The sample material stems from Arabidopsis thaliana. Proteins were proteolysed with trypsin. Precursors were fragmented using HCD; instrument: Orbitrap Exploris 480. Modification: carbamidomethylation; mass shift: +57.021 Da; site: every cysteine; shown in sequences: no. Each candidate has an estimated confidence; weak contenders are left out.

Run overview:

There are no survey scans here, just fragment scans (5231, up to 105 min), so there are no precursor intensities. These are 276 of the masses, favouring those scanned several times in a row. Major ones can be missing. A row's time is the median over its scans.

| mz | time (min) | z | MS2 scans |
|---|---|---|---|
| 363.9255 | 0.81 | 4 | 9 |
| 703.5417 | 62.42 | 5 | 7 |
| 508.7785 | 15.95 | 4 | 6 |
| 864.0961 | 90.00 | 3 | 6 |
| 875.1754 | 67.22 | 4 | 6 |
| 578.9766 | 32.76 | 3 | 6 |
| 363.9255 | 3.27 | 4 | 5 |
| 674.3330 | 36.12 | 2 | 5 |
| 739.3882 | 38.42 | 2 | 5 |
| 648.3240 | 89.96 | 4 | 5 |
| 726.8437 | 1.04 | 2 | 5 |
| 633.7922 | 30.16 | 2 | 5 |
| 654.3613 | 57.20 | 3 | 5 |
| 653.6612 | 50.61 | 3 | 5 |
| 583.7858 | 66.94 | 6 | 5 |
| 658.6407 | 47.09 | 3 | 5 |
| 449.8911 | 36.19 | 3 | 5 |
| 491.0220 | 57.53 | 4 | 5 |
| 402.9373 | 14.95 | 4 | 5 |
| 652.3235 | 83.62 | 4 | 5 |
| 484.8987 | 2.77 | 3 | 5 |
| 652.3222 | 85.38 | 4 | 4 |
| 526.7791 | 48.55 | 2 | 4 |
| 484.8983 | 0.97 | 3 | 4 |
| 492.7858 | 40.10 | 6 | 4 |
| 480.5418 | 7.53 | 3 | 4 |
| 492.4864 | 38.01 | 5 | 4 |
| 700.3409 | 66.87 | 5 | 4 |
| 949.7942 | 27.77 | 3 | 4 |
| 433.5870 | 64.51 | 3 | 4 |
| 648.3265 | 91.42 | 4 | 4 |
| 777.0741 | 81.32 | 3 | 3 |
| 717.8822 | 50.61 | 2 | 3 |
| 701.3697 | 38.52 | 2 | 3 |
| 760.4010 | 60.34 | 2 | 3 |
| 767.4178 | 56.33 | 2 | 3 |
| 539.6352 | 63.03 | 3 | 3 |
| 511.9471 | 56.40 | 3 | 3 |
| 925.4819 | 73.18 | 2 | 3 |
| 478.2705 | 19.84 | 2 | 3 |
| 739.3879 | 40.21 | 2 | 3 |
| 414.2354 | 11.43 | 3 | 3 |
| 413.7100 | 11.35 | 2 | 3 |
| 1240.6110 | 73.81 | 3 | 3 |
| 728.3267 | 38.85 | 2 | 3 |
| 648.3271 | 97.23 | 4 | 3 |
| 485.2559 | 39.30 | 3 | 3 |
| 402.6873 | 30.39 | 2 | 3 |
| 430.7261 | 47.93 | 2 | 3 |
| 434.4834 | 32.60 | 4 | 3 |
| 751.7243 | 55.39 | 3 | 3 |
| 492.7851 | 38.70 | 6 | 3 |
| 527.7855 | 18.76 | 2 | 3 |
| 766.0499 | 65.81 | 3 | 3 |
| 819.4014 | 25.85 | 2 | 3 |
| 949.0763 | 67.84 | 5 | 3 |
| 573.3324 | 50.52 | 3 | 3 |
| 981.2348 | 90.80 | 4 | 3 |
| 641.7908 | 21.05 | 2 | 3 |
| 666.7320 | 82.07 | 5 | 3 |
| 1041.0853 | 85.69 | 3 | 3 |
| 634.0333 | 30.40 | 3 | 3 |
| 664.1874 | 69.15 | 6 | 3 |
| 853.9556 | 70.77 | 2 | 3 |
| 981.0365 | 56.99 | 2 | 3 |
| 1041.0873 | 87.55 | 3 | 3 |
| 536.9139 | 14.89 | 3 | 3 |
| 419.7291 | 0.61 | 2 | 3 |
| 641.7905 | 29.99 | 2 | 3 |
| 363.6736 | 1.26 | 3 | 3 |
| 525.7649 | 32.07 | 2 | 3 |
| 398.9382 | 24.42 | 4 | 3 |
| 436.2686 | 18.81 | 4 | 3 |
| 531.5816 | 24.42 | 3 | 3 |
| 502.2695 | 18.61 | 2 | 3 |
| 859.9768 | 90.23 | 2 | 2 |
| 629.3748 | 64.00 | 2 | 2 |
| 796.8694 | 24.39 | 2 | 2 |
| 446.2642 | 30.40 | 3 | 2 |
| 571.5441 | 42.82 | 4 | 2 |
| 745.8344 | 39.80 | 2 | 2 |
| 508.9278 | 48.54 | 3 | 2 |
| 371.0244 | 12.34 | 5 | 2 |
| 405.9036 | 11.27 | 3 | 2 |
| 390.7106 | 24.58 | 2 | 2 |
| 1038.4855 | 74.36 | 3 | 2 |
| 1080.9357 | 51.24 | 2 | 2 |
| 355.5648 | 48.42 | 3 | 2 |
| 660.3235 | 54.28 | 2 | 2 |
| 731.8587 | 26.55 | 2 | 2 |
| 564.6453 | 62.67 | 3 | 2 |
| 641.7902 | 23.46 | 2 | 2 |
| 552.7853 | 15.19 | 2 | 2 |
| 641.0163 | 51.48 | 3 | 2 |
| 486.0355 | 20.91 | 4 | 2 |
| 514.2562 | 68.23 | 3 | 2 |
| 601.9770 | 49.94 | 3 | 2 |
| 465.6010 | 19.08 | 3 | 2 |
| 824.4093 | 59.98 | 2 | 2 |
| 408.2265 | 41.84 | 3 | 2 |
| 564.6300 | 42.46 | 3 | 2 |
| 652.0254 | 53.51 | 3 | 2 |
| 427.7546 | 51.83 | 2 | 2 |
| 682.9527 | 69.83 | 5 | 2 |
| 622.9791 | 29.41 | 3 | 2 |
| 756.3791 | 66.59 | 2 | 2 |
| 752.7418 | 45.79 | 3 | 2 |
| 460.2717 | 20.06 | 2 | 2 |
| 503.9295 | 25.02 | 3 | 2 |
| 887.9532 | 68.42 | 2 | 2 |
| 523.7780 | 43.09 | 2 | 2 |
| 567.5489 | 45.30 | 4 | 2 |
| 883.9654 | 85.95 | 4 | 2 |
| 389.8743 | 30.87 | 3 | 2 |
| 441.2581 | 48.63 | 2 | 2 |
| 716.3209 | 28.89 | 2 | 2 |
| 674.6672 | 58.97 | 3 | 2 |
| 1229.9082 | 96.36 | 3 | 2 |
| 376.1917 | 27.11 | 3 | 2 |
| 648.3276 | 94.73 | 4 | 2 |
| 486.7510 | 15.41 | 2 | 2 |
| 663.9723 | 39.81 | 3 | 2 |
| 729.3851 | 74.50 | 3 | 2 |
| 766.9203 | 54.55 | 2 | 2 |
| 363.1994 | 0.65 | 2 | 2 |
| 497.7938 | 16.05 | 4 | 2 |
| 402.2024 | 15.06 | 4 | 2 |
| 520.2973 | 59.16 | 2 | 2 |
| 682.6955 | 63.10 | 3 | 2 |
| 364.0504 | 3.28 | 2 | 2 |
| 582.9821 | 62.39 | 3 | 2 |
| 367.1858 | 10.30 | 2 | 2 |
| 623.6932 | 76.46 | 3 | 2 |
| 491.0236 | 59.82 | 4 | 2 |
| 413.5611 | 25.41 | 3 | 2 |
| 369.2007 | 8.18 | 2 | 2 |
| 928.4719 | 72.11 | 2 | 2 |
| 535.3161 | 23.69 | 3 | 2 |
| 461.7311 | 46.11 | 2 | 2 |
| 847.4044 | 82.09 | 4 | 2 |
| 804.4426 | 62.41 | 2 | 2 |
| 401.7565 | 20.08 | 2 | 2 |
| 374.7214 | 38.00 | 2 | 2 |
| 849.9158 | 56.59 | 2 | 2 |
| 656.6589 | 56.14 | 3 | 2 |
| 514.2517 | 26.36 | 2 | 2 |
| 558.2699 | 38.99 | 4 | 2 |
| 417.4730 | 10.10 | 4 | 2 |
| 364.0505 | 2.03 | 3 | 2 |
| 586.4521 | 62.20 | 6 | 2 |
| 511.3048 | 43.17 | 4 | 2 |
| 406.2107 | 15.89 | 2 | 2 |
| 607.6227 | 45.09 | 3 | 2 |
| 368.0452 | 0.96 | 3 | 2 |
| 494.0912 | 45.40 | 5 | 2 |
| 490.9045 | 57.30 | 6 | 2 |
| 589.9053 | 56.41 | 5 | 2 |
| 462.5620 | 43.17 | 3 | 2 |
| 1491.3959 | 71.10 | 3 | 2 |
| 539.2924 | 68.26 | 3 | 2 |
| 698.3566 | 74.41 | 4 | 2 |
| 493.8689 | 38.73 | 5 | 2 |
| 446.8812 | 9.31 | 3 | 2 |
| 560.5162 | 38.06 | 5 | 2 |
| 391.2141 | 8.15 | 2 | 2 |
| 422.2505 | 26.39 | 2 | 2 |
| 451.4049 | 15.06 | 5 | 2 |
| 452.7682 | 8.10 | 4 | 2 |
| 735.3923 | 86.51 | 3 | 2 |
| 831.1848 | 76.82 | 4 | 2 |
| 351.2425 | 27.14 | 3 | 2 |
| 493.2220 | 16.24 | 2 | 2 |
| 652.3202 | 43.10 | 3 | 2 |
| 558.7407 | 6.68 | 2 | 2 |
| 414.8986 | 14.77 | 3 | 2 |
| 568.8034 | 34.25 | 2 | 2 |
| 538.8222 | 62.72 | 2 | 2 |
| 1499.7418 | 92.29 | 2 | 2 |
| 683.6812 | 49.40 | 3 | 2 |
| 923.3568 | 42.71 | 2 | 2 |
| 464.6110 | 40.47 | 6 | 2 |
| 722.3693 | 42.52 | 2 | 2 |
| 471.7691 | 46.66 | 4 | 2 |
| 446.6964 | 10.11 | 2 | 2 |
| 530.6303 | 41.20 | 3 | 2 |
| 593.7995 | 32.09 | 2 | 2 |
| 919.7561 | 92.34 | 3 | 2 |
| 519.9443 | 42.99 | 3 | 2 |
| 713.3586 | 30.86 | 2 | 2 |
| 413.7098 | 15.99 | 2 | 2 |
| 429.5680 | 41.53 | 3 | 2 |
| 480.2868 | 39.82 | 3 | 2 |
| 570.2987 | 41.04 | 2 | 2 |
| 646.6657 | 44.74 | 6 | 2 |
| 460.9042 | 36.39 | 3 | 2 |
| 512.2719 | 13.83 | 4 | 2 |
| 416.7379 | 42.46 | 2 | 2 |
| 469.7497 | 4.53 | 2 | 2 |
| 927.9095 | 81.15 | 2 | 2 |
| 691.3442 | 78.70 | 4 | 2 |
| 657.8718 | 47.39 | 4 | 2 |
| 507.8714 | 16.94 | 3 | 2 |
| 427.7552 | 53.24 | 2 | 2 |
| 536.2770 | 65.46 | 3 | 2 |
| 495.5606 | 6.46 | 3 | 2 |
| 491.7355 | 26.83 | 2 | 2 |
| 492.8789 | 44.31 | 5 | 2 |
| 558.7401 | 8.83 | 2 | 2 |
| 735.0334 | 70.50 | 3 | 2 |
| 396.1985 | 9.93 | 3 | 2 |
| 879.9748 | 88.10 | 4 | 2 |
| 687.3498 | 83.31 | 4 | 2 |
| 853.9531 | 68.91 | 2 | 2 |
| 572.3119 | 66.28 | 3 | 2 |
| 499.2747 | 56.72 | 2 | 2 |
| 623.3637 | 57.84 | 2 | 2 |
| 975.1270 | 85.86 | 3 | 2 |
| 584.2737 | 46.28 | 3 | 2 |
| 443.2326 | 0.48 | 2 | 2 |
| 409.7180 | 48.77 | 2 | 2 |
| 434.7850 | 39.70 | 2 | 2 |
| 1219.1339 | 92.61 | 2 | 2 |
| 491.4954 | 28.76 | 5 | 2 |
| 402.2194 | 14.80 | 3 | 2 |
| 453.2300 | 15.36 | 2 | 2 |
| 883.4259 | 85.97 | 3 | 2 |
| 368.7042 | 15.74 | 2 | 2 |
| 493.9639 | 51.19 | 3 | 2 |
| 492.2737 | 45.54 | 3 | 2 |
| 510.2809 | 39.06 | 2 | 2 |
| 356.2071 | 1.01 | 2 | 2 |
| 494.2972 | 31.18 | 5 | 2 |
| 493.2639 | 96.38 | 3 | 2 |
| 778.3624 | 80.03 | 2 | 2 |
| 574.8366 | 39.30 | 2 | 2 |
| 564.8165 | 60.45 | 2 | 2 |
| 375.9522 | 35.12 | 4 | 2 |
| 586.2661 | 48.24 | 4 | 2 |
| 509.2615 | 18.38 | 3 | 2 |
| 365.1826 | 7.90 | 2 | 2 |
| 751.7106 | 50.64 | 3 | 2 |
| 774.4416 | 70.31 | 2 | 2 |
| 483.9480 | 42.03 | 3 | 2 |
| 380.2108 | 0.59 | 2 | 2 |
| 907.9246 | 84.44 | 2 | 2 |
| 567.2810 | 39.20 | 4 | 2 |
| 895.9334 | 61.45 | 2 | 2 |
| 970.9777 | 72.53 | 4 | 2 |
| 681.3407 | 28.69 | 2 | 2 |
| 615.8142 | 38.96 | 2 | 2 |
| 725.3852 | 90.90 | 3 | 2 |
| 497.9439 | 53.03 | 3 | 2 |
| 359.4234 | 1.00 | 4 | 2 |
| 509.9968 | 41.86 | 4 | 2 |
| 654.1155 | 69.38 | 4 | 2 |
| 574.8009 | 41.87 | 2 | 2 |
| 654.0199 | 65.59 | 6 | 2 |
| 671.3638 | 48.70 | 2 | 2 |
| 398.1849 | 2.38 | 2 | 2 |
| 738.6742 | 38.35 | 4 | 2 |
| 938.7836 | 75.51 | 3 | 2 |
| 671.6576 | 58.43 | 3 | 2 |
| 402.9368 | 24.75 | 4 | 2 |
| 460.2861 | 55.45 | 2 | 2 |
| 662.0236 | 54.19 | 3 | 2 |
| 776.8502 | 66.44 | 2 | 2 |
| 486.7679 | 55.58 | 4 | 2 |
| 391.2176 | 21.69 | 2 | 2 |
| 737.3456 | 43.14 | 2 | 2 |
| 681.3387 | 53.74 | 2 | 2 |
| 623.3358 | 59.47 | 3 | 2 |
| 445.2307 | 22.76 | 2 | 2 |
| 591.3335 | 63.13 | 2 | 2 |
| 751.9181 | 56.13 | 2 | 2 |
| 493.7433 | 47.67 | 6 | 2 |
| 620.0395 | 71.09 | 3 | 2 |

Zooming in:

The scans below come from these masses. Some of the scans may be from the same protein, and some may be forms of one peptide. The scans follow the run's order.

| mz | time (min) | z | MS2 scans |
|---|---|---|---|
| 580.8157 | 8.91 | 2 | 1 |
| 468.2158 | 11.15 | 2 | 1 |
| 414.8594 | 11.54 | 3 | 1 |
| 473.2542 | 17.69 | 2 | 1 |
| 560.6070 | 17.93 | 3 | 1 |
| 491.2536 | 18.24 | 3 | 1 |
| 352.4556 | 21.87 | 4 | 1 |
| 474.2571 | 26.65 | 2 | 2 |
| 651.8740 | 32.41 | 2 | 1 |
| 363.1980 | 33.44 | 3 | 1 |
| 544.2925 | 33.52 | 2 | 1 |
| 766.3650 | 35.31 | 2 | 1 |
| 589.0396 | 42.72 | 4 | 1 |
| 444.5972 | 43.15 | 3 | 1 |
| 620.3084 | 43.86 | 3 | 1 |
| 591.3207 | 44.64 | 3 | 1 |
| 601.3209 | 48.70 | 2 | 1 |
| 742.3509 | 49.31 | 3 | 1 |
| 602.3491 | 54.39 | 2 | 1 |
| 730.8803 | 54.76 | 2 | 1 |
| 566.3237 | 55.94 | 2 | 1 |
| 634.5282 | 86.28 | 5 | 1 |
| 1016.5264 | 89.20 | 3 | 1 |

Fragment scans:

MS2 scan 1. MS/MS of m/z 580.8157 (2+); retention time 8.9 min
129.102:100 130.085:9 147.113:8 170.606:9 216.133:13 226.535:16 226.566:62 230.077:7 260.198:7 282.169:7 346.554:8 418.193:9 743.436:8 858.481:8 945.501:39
Annotated peaks:
129.102,y1-H2O
130.085,y1-NH3
147.113,y1
216.133,b2
260.198,y2
418.193,b4
743.436,y6
858.481,y7
945.501,y8
Candidate: SKSDLQNQLK (very strong, 99%)
From: Large ribosomal subunit protein uL29z (RPL35A, Q9SF53)

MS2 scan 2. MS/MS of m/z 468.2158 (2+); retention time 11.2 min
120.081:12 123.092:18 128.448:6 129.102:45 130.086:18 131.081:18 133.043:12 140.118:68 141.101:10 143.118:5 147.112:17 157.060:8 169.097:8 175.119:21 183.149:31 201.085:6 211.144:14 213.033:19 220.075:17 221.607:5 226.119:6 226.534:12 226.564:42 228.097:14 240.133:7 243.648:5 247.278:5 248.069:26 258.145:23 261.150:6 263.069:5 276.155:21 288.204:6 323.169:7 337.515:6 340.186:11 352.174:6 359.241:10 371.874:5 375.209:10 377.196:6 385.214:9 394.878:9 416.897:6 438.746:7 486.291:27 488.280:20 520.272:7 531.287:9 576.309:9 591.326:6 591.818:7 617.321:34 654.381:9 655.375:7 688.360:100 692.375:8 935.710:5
Annotated peaks:
133.043,imm C(cam)
175.119,y1
220.075,a2
248.069,b2
288.204,y2
359.241,y3
488.280,y4
617.321,y5
688.360,y6
Candidate: SCAEEALR (very strong, 99%)
From: Polyadenylate-binding protein RBP45B (RBP45B, Q9SAB3)

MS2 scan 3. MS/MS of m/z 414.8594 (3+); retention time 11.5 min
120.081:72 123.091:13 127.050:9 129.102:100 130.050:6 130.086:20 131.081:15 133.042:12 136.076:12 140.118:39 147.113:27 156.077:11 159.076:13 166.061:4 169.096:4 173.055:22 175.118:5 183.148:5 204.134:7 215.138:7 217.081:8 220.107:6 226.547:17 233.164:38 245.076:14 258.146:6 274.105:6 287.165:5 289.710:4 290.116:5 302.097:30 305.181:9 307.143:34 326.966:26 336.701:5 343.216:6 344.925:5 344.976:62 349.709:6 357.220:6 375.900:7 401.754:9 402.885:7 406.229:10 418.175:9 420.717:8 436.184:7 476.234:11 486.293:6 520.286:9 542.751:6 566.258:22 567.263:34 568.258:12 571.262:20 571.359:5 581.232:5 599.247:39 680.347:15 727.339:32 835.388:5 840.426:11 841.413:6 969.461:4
Annotated peaks:
120.081,imm F
129.102,y1-H2O
130.086,y1-NH3
131.081,y2++
147.113,y1
173.055,b2
274.105,b3
420.717,y7++
476.234,y8-H2O++
840.426,y7
969.461,y8
Candidate: DGTEFSFPTNK (moderate, 65%); alternatively TGACKYGPTCK (very weak, 15%)
Another sequence also explains some of the peaks.
From: Uncharacterized protein (AN1_LOCUS2294, A0A654EBV4), if the peptide is right

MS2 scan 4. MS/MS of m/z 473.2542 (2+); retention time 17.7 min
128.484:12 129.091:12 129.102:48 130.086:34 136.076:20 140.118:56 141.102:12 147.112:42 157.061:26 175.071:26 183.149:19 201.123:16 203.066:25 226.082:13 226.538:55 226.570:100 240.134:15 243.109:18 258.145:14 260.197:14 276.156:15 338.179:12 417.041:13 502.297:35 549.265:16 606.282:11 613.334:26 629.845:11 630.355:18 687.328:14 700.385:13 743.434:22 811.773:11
Against scan 1, this peptide measures about 215.12 Da lighter. Shared peaks include that scan's y1, y2 and y6. Moved by the same mass: that scan's b4 to 203.066 (b2 here).
Annotated peaks:
129.102,y1-H2O
130.086,y1-NH3
147.112,y1
175.071,a2
203.066,b2
260.197,y2
502.297,y4
613.334,y5-NH3
630.355,y5
743.434,y6
Candidate: SDLQNQLK (very strong, 99%)
From: Large ribosomal subunit protein uL29z (RPL35A, Q9SF53)

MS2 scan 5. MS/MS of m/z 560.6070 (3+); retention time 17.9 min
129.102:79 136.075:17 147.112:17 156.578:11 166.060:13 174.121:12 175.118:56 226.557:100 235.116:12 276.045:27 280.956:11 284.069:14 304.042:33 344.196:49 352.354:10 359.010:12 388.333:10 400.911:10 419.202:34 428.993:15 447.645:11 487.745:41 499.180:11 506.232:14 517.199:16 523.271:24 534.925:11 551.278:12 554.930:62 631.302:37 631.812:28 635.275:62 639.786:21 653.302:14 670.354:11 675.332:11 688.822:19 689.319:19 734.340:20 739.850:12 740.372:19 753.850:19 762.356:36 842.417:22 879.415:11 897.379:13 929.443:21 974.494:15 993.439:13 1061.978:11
Annotated peaks:
175.118,y1
344.196,y5++
419.202,b3
506.232,b4
523.271,y9++
554.930,prec-NH3+++
631.302,y11++
635.275,b5
639.786,b11++
670.354,y5-NH3
688.822,y12++
689.319,b12++
734.340,b6
753.850,y13-NH3++
762.356,y13++
842.417,y7-NH3
929.443,y8-NH3
Candidate: RFDSEVSGDREVQR (very strong, 99%)
From: 26S proteasome regulatory subunit 6A homolog B (RPT5B, O04019) (or a close relative)

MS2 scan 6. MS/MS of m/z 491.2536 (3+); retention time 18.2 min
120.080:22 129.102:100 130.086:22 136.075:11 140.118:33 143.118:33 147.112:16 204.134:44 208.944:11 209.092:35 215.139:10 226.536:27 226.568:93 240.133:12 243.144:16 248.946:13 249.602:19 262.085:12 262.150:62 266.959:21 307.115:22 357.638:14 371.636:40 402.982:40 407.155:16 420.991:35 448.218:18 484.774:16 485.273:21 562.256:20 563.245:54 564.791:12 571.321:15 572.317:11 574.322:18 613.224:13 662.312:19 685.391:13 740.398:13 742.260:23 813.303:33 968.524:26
Annotated peaks:
129.102,y1-H2O
130.086,y1-NH3
147.112,y1
204.134,y2
243.144,b2
484.774,y8++
564.791,y9++
572.317,y5
685.391,y6
968.524,y8
Candidate: NKTCPWLRPDGK (very strong, 99%)
From: S-adenosylmethionine synthase 3 (METK3, Q9SJL8)

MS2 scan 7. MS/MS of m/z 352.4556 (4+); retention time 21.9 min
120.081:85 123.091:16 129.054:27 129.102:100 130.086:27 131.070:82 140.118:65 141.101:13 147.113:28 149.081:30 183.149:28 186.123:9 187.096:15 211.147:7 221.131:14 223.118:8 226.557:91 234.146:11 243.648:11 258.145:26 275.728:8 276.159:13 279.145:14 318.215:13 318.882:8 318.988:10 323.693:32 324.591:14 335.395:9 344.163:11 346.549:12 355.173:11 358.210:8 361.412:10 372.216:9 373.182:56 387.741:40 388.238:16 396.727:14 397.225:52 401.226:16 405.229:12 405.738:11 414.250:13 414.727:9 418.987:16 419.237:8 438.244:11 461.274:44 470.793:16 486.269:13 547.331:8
Annotated peaks:
120.081,imm F
129.102,y1-H2O
130.086,y1-NH3
147.113,y1
187.096,b3++
355.173,b3-H2O
373.182,b3
387.741,y6++
401.226,int RPF
461.274,y7++
486.269,b4
547.331,y4
Candidate: TRDLFARPFRK (very strong, 99%)
From: Large ribosomal subunit protein eL21z/eL21y (RPL21A, Q43291) (or a close relative)

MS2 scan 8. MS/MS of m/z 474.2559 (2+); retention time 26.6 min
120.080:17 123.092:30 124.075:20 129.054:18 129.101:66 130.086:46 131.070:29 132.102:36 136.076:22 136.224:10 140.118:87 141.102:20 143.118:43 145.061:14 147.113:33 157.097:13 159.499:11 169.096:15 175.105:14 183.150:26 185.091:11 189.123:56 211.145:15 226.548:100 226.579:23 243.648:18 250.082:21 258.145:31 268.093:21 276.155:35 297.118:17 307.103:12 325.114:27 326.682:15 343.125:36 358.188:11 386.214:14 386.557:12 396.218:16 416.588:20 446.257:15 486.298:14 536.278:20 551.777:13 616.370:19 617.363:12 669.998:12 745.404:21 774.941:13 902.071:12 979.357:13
Annotated peaks: no ion series assigned
Candidate: none found

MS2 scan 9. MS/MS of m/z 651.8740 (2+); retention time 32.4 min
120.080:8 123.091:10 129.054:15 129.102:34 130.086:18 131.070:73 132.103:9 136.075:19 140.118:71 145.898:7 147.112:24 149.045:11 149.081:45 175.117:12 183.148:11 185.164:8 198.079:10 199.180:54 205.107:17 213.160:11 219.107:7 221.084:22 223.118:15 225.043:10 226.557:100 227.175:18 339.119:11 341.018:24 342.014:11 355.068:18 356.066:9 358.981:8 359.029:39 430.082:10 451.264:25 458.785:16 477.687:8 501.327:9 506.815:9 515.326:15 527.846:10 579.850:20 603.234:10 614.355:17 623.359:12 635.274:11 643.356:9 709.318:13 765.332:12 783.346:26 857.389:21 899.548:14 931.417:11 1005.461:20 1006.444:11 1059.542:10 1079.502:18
Annotated peaks: no ion series assigned
Candidate: unidentified

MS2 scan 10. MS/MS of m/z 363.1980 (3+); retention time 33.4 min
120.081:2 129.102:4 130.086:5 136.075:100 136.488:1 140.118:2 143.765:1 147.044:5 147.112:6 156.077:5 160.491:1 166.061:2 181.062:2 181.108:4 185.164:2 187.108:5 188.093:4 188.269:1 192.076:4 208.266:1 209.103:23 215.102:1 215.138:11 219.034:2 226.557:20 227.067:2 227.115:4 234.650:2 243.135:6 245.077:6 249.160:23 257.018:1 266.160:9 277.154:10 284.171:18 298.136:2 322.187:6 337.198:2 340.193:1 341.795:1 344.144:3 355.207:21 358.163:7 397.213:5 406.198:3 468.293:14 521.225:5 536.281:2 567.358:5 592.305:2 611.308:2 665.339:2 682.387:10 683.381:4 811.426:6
Annotated peaks:
129.102,y1-H2O
130.086,y1-NH3
136.075,imm Y
147.112,y1
181.108,int AH-CO
187.108,int DV-CO
209.103,int AH
215.102,int DV
215.138,int LE-CO
227.067,int ED-H2O
234.650,y4++
243.135,int LE
245.077,int ED
249.160,a2
266.160,y2-H2O
277.154,b2
284.171,y2
322.187,int IAH
337.198,y3-H2O
344.144,int EDV
355.207,y3
358.163,int LED
397.213,y7-H2O++
406.198,b3
468.293,y4
521.225,b4
567.358,y5
682.387,y6
811.426,y7
Candidate: YLEDVIAHK (very strong, 99%)
From: Large ribosomal subunit protein uL22z (RPL17A, Q93VI3) (or a close relative)

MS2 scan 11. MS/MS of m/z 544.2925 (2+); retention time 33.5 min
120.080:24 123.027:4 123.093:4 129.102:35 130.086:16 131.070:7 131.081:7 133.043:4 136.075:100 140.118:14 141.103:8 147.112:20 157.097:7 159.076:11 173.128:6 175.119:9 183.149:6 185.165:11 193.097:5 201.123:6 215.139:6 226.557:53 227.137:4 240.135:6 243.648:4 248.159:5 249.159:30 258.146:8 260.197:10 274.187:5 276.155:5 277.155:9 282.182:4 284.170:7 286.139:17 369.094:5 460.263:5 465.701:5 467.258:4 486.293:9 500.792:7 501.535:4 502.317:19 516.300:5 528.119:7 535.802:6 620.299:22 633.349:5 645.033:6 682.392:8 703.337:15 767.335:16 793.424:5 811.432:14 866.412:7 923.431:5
The same neutral mass as scan 10, in a different charge state and at about the same time. Shared peaks include scan 10's b2, y1, y2, y6 and y7.
Annotated peaks:
129.102,y1-H2O
130.086,y1-NH3
136.075,imm Y
147.112,y1
249.159,a2
277.155,b2
284.170,y2
620.299,b5
682.392,y6
793.424,y7-H2O
811.432,y7
Candidate: YLEDVIAHK (very strong, 99%)
From: Large ribosomal subunit protein uL22z (RPL17A, Q93VI3) (or a close relative)

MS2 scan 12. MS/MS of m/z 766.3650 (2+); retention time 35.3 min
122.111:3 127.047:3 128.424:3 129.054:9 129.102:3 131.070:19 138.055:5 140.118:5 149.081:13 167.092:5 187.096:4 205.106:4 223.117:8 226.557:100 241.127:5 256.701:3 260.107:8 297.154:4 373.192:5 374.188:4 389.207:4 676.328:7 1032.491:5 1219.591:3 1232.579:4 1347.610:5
Annotated peaks:
676.328,y6
1032.491,y9
1232.579,y11
1347.610,y12
Candidate: IADAEENLGESEVR (strong, 90%)
From: 26S proteasome non-ATPase regulatory subunit 6 homolog (RPN7, Q93Y35)

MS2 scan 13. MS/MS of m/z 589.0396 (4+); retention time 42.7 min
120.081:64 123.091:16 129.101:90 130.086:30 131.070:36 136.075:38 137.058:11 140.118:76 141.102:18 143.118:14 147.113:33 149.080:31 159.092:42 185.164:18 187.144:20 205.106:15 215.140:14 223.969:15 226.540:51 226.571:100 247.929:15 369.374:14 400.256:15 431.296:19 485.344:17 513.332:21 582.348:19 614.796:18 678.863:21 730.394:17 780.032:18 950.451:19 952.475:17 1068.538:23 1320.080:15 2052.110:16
Annotated peaks:
129.101,y1-H2O
130.086,y1-NH3
136.075,imm Y
147.113,y1
159.092,imm W
400.256,b4
431.296,y4
485.344,a5
513.332,b5
952.475,y9
Candidate: KLSAIGGDEGTAWDDGAYDGVKK (weak, 60%)
From: Jacalin-related lectin 33 (JAL33, O04311), if the peptide is right

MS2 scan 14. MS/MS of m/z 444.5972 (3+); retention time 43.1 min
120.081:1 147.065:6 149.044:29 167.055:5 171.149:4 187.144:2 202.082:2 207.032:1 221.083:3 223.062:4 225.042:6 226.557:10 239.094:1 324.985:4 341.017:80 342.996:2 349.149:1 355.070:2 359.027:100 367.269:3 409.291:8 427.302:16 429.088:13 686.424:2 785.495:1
Annotated peaks:
120.081,imm F
171.149,a2
686.424,y6
785.495,y7
Candidate: VVSNFVAQALRK (weak, 60%)
From: UDP-glucuronic acid decarboxylase 2 (UXS2, Q9LZI2) (or a close relative), if the peptide is right

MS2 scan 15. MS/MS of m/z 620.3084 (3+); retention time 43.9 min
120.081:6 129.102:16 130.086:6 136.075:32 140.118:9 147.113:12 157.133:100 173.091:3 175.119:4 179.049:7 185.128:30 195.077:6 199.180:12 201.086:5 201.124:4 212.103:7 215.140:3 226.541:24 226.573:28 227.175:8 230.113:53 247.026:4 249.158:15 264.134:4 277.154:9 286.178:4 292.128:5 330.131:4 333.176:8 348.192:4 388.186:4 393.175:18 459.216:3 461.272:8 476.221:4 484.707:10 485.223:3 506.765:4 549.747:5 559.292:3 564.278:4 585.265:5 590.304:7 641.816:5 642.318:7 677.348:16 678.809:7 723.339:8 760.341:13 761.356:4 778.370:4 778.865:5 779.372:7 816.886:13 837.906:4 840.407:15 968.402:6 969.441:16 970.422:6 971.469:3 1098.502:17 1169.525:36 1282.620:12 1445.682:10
Annotated peaks:
129.102,y1-H2O
130.086,y1-NH3
136.075,imm Y
147.113,y1
157.133,a2
173.091,int AE-CO
185.128,b2
201.086,int AE
212.103,int TQ-H2O
215.140,int IT
230.113,int TQ
249.158,int YL-CO
264.134,int QY-CO
277.154,int YL
286.178,b3
292.128,int QY
330.131,int AEE
333.176,y3
348.192,int YLA
393.175,int TQY
461.272,y4
476.221,y8-H2O++
485.223,y8++
549.747,y9++
559.292,b5-H2O
585.265,y10++
590.304,y5
641.816,y11++
642.318,y11++ 13C
677.348,y6
723.339,y12++
778.370,y13-H2O++
778.865,y13-NH3++
779.372,y13-NH3++ 13C
837.906,y14++
840.407,y7
969.441,y8
1098.502,y9
1169.525,y10
1282.620,y11
1445.682,y12
Candidate: AITQYLAEEYSEKGEK (very strong, 99%)
From: Glutathione S-transferase F8, chloroplastic (GSTF8, Q96266)

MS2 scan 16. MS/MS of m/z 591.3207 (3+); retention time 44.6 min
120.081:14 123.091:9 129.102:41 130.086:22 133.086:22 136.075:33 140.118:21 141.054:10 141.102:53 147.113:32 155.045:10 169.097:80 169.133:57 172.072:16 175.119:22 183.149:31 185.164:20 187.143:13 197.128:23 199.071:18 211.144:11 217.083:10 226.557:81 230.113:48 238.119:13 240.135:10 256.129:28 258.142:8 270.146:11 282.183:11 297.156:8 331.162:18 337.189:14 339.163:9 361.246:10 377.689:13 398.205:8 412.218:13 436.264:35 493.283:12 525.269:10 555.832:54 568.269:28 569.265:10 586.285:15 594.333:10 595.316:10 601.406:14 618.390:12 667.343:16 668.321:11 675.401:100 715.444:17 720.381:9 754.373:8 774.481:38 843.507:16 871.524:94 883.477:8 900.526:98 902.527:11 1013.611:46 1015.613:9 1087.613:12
Annotated peaks:
129.102,y1-H2O
130.086,y1-NH3
147.113,y1
230.113,b2
238.119,int PAS-H2O
256.129,int PAS
270.146,int TPA
331.162,b3
361.246,y3
398.205,int QTPA
412.218,int PVGGT
436.264,y9++
568.269,b6-H2O
569.265,b6-NH3
586.285,b6
618.390,y6
667.343,b7-H2O
668.321,b7-NH3
675.401,y7
754.373,b8-H2O
774.481,y8
871.524,y9
1087.613,y11
Candidate: TQTPASVSEPVGGTVTIK (very strong, 99%)

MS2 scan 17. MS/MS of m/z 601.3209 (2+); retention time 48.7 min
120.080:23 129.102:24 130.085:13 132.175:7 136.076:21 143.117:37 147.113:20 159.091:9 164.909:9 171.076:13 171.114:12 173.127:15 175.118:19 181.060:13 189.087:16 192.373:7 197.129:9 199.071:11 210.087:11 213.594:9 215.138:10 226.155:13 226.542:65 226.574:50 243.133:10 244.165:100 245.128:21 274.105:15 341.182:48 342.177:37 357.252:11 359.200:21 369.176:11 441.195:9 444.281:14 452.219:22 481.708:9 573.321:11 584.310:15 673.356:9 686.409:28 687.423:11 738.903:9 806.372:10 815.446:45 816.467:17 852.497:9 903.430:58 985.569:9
Annotated peaks:
129.102,y1-H2O
130.085,y1-NH3
147.113,y1
189.087,a2
199.071,b2-H2O
226.155,y2-H2O
244.165,y2
274.105,b3
357.252,y3
369.176,b4-H2O
444.281,y4
573.321,y5
686.409,y6
815.446,y7
985.569,y9
Candidate: ESGIELESLPK (very strong, 99%)
From: Protein RETICULATA-RELATED 4, chloroplastic (RER4, Q94CJ5)

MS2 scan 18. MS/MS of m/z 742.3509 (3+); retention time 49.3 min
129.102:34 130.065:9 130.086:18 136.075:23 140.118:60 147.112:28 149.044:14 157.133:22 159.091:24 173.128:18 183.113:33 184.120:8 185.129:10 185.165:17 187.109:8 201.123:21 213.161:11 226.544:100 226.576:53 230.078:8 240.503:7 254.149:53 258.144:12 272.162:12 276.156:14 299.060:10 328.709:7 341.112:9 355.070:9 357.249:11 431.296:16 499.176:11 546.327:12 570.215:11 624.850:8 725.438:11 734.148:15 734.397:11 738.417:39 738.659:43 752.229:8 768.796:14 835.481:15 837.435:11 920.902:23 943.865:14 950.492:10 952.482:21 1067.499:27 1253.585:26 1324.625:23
Annotated peaks:
129.102,y1-H2O
130.086,y1-NH3
136.075,imm Y
147.112,y1
159.091,imm W
173.128,a2
183.113,b2-H2O
201.123,b2
230.078,int GGD
254.149,b3-H2O
272.162,b3
357.249,y3-NH3
431.296,y4
546.327,y5
837.435,y8
920.902,y18++
952.482,y9
1067.499,y10
1253.585,y11
1324.625,y12
Candidate: LSAIGGDEGTAWDDGAYDGVKK (very strong, 99%)
From: Jacalin-related lectin 33 (JAL33, O04311)

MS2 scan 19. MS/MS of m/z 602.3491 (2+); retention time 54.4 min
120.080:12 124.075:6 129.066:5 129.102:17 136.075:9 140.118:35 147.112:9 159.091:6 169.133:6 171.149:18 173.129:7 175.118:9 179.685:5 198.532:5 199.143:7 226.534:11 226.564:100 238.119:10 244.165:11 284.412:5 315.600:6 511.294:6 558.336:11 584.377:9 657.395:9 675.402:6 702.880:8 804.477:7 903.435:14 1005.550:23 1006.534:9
Annotated peaks:
120.080,imm F
171.149,a2
175.118,y1
199.143,b2
558.336,y5
657.395,y6
804.477,y7
1005.550,y9
Candidate: VVSNFVAQALR (very strong, 99%)
From: UDP-glucuronic acid decarboxylase 2 (UXS2, Q9LZI2) (or a close relative)

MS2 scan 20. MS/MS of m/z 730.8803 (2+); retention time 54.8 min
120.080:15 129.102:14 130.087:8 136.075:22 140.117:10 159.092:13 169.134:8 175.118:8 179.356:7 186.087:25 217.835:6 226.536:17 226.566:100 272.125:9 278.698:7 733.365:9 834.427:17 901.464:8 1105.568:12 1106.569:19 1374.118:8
Annotated peaks:
175.118,y1
186.087,b2
733.365,y6
834.427,y7
1105.568,y10
Candidate: ANVAGTLTLADVCR (strong, 90%)
From: Trifunctional UDP-glucose 4,6-dehydratase/UDP-4-keto-6-deoxy-D-glucose 3,5-epimerase/UDP-4-keto-L-rhamnose-reductase RHM1 (RHM1, Q9SYM5)

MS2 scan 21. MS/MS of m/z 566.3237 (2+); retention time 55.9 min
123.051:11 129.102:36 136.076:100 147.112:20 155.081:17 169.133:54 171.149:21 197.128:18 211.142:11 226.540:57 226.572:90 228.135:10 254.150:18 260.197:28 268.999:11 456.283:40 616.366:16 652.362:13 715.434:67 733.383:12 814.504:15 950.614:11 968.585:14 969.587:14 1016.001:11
Annotated peaks:
129.102,y1-H2O
136.076,imm Y
147.112,y1
155.081,int GP
169.133,int PV-CO
197.128,int PV
228.135,int VQ
254.150,int GPV
260.197,y2
456.283,y8++
616.366,y5
652.362,int PVVQID
715.434,y6
814.504,y7
968.585,y9
969.587,y9 13C
Candidate: YGPVVQIDLK (very strong, 99%)
From: Serine/arginine-rich-splicing factor SR34 (SR34, O22315) (or a close relative)

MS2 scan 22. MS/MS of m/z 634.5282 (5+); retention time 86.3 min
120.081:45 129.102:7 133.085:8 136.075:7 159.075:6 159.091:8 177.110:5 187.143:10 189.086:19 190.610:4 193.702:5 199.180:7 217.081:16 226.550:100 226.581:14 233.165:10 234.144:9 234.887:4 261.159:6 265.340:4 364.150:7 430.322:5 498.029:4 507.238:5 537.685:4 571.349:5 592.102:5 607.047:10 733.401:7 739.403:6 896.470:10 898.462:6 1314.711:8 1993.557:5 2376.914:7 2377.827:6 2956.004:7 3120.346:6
Annotated peaks:
120.081,imm F
129.102,y1-H2O
136.075,imm Y
189.086,a2
217.081,b2
234.144,y2
364.150,b3
507.238,y5
733.401,y7
896.470,y8
1314.711,y12
Candidate: SEFLAGDSFTLADLHHLPAIHYLLGTDSK (strong, 90%)
From: Glutathione S-transferase F8, chloroplastic (GSTF8, Q96266)

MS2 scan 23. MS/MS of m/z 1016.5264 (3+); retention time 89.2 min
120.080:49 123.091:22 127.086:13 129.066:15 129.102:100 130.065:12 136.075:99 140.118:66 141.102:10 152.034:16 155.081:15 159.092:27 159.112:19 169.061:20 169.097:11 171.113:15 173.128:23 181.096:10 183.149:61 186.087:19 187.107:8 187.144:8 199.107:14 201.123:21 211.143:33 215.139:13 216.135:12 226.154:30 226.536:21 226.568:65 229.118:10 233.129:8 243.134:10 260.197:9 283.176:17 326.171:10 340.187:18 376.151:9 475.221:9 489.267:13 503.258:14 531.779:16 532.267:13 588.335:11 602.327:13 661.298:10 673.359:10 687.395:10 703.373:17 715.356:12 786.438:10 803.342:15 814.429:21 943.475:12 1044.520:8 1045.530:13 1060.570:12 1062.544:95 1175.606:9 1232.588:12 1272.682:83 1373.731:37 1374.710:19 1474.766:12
Annotated peaks:
120.080,imm F
127.086,a2
129.102,y1-H2O
136.075,imm Y
155.081,b2
260.197,y2
283.176,b3
376.151,int PYD
475.221,int MTLE
489.267,y4
531.779,y9++
588.335,y5
661.298,int PGFMVE
715.356,b7
786.438,a8
814.429,b8
943.475,b9
1045.530,y9-NH3
1062.544,y9
1232.588,b12
1272.682,y11
1373.731,y12
Candidate: GPKPGFMVEGMTLETVTPIPYDVVNDLK (strong, 90%)
From: Large ribosomal subunit protein eL21z/eL21y (RPL21A, Q43291) (or a close relative)

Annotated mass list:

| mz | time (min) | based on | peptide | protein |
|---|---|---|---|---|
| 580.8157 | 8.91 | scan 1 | SKSDLQNQLK | RPL35A |
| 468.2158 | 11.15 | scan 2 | SCAEEALR | RBP45B |
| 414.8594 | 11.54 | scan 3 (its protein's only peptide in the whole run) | DGTEFSFPTNK (uncertain) | Uncharacterized protein (A0A654EBV4), if the peptide is right (rests on one peptide) |
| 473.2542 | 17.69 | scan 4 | SDLQNQLK | RPL35A |
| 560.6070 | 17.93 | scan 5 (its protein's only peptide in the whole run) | RFDSEVSGDREVQR | RPT5B (or a close relative) (rests on one peptide) |
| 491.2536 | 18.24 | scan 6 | NKTCPWLRPDGK | METK3 |
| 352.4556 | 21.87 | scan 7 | TRDLFARPFRK | RPL21A (or a close relative) |
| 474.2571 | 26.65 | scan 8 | unassigned | - |
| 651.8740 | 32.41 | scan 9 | unassigned | - |
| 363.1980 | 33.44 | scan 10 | YLEDVIAHK | RPL17A (or a close relative) |
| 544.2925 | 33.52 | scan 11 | YLEDVIAHK | RPL17A (or a close relative) |
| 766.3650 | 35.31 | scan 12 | IADAEENLGESEVR | RPN7 |
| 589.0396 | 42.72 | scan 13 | KLSAIGGDEGTAWDDGAYDGVKK (uncertain) | JAL33, if the peptide is right |
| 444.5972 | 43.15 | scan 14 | VVSNFVAQALRK (uncertain) | UXS2 (or a close relative), if the peptide is right |
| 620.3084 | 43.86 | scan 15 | AITQYLAEEYSEKGEK | GSTF8 |
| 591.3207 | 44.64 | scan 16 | TQTPASVSEPVGGTVTIK | - |
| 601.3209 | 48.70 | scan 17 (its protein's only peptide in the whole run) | ESGIELESLPK | RER4 (rests on one peptide) |
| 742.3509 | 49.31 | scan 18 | LSAIGGDEGTAWDDGAYDGVKK | JAL33 |
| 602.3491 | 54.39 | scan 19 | VVSNFVAQALR | UXS2 (or a close relative) |
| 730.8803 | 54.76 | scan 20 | ANVAGTLTLADVCR | RHM1 |
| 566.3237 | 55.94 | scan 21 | YGPVVQIDLK | SR34 (or a close relative) |
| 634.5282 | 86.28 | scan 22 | SEFLAGDSFTLADLHHLPAIHYLLGTDSK | GSTF8 |
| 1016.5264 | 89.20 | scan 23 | GPKPGFMVEGMTLETVTPIPYDVVNDLK | RPL21A (or a close relative) |

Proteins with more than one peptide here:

- Scans 1 and 4: 2 peptides of Large ribosomal subunit protein uL29z (RPL35A, Q9SF53). These scans cover residues 13-22 of its 123 residues.
- Scans 7 and 23: 2 peptides of Large ribosomal subunit protein eL21z/eL21y (RPL21A, Q43291). These scans cover residues 11-21 and 134-161 of its 164 residues. Each could also come from a close relative.
- Scans 15 and 22: 2 peptides of Glutathione S-transferase F8, chloroplastic (GSTF8, Q96266). These scans cover residues 118-133 and 204-232 of its 263 residues.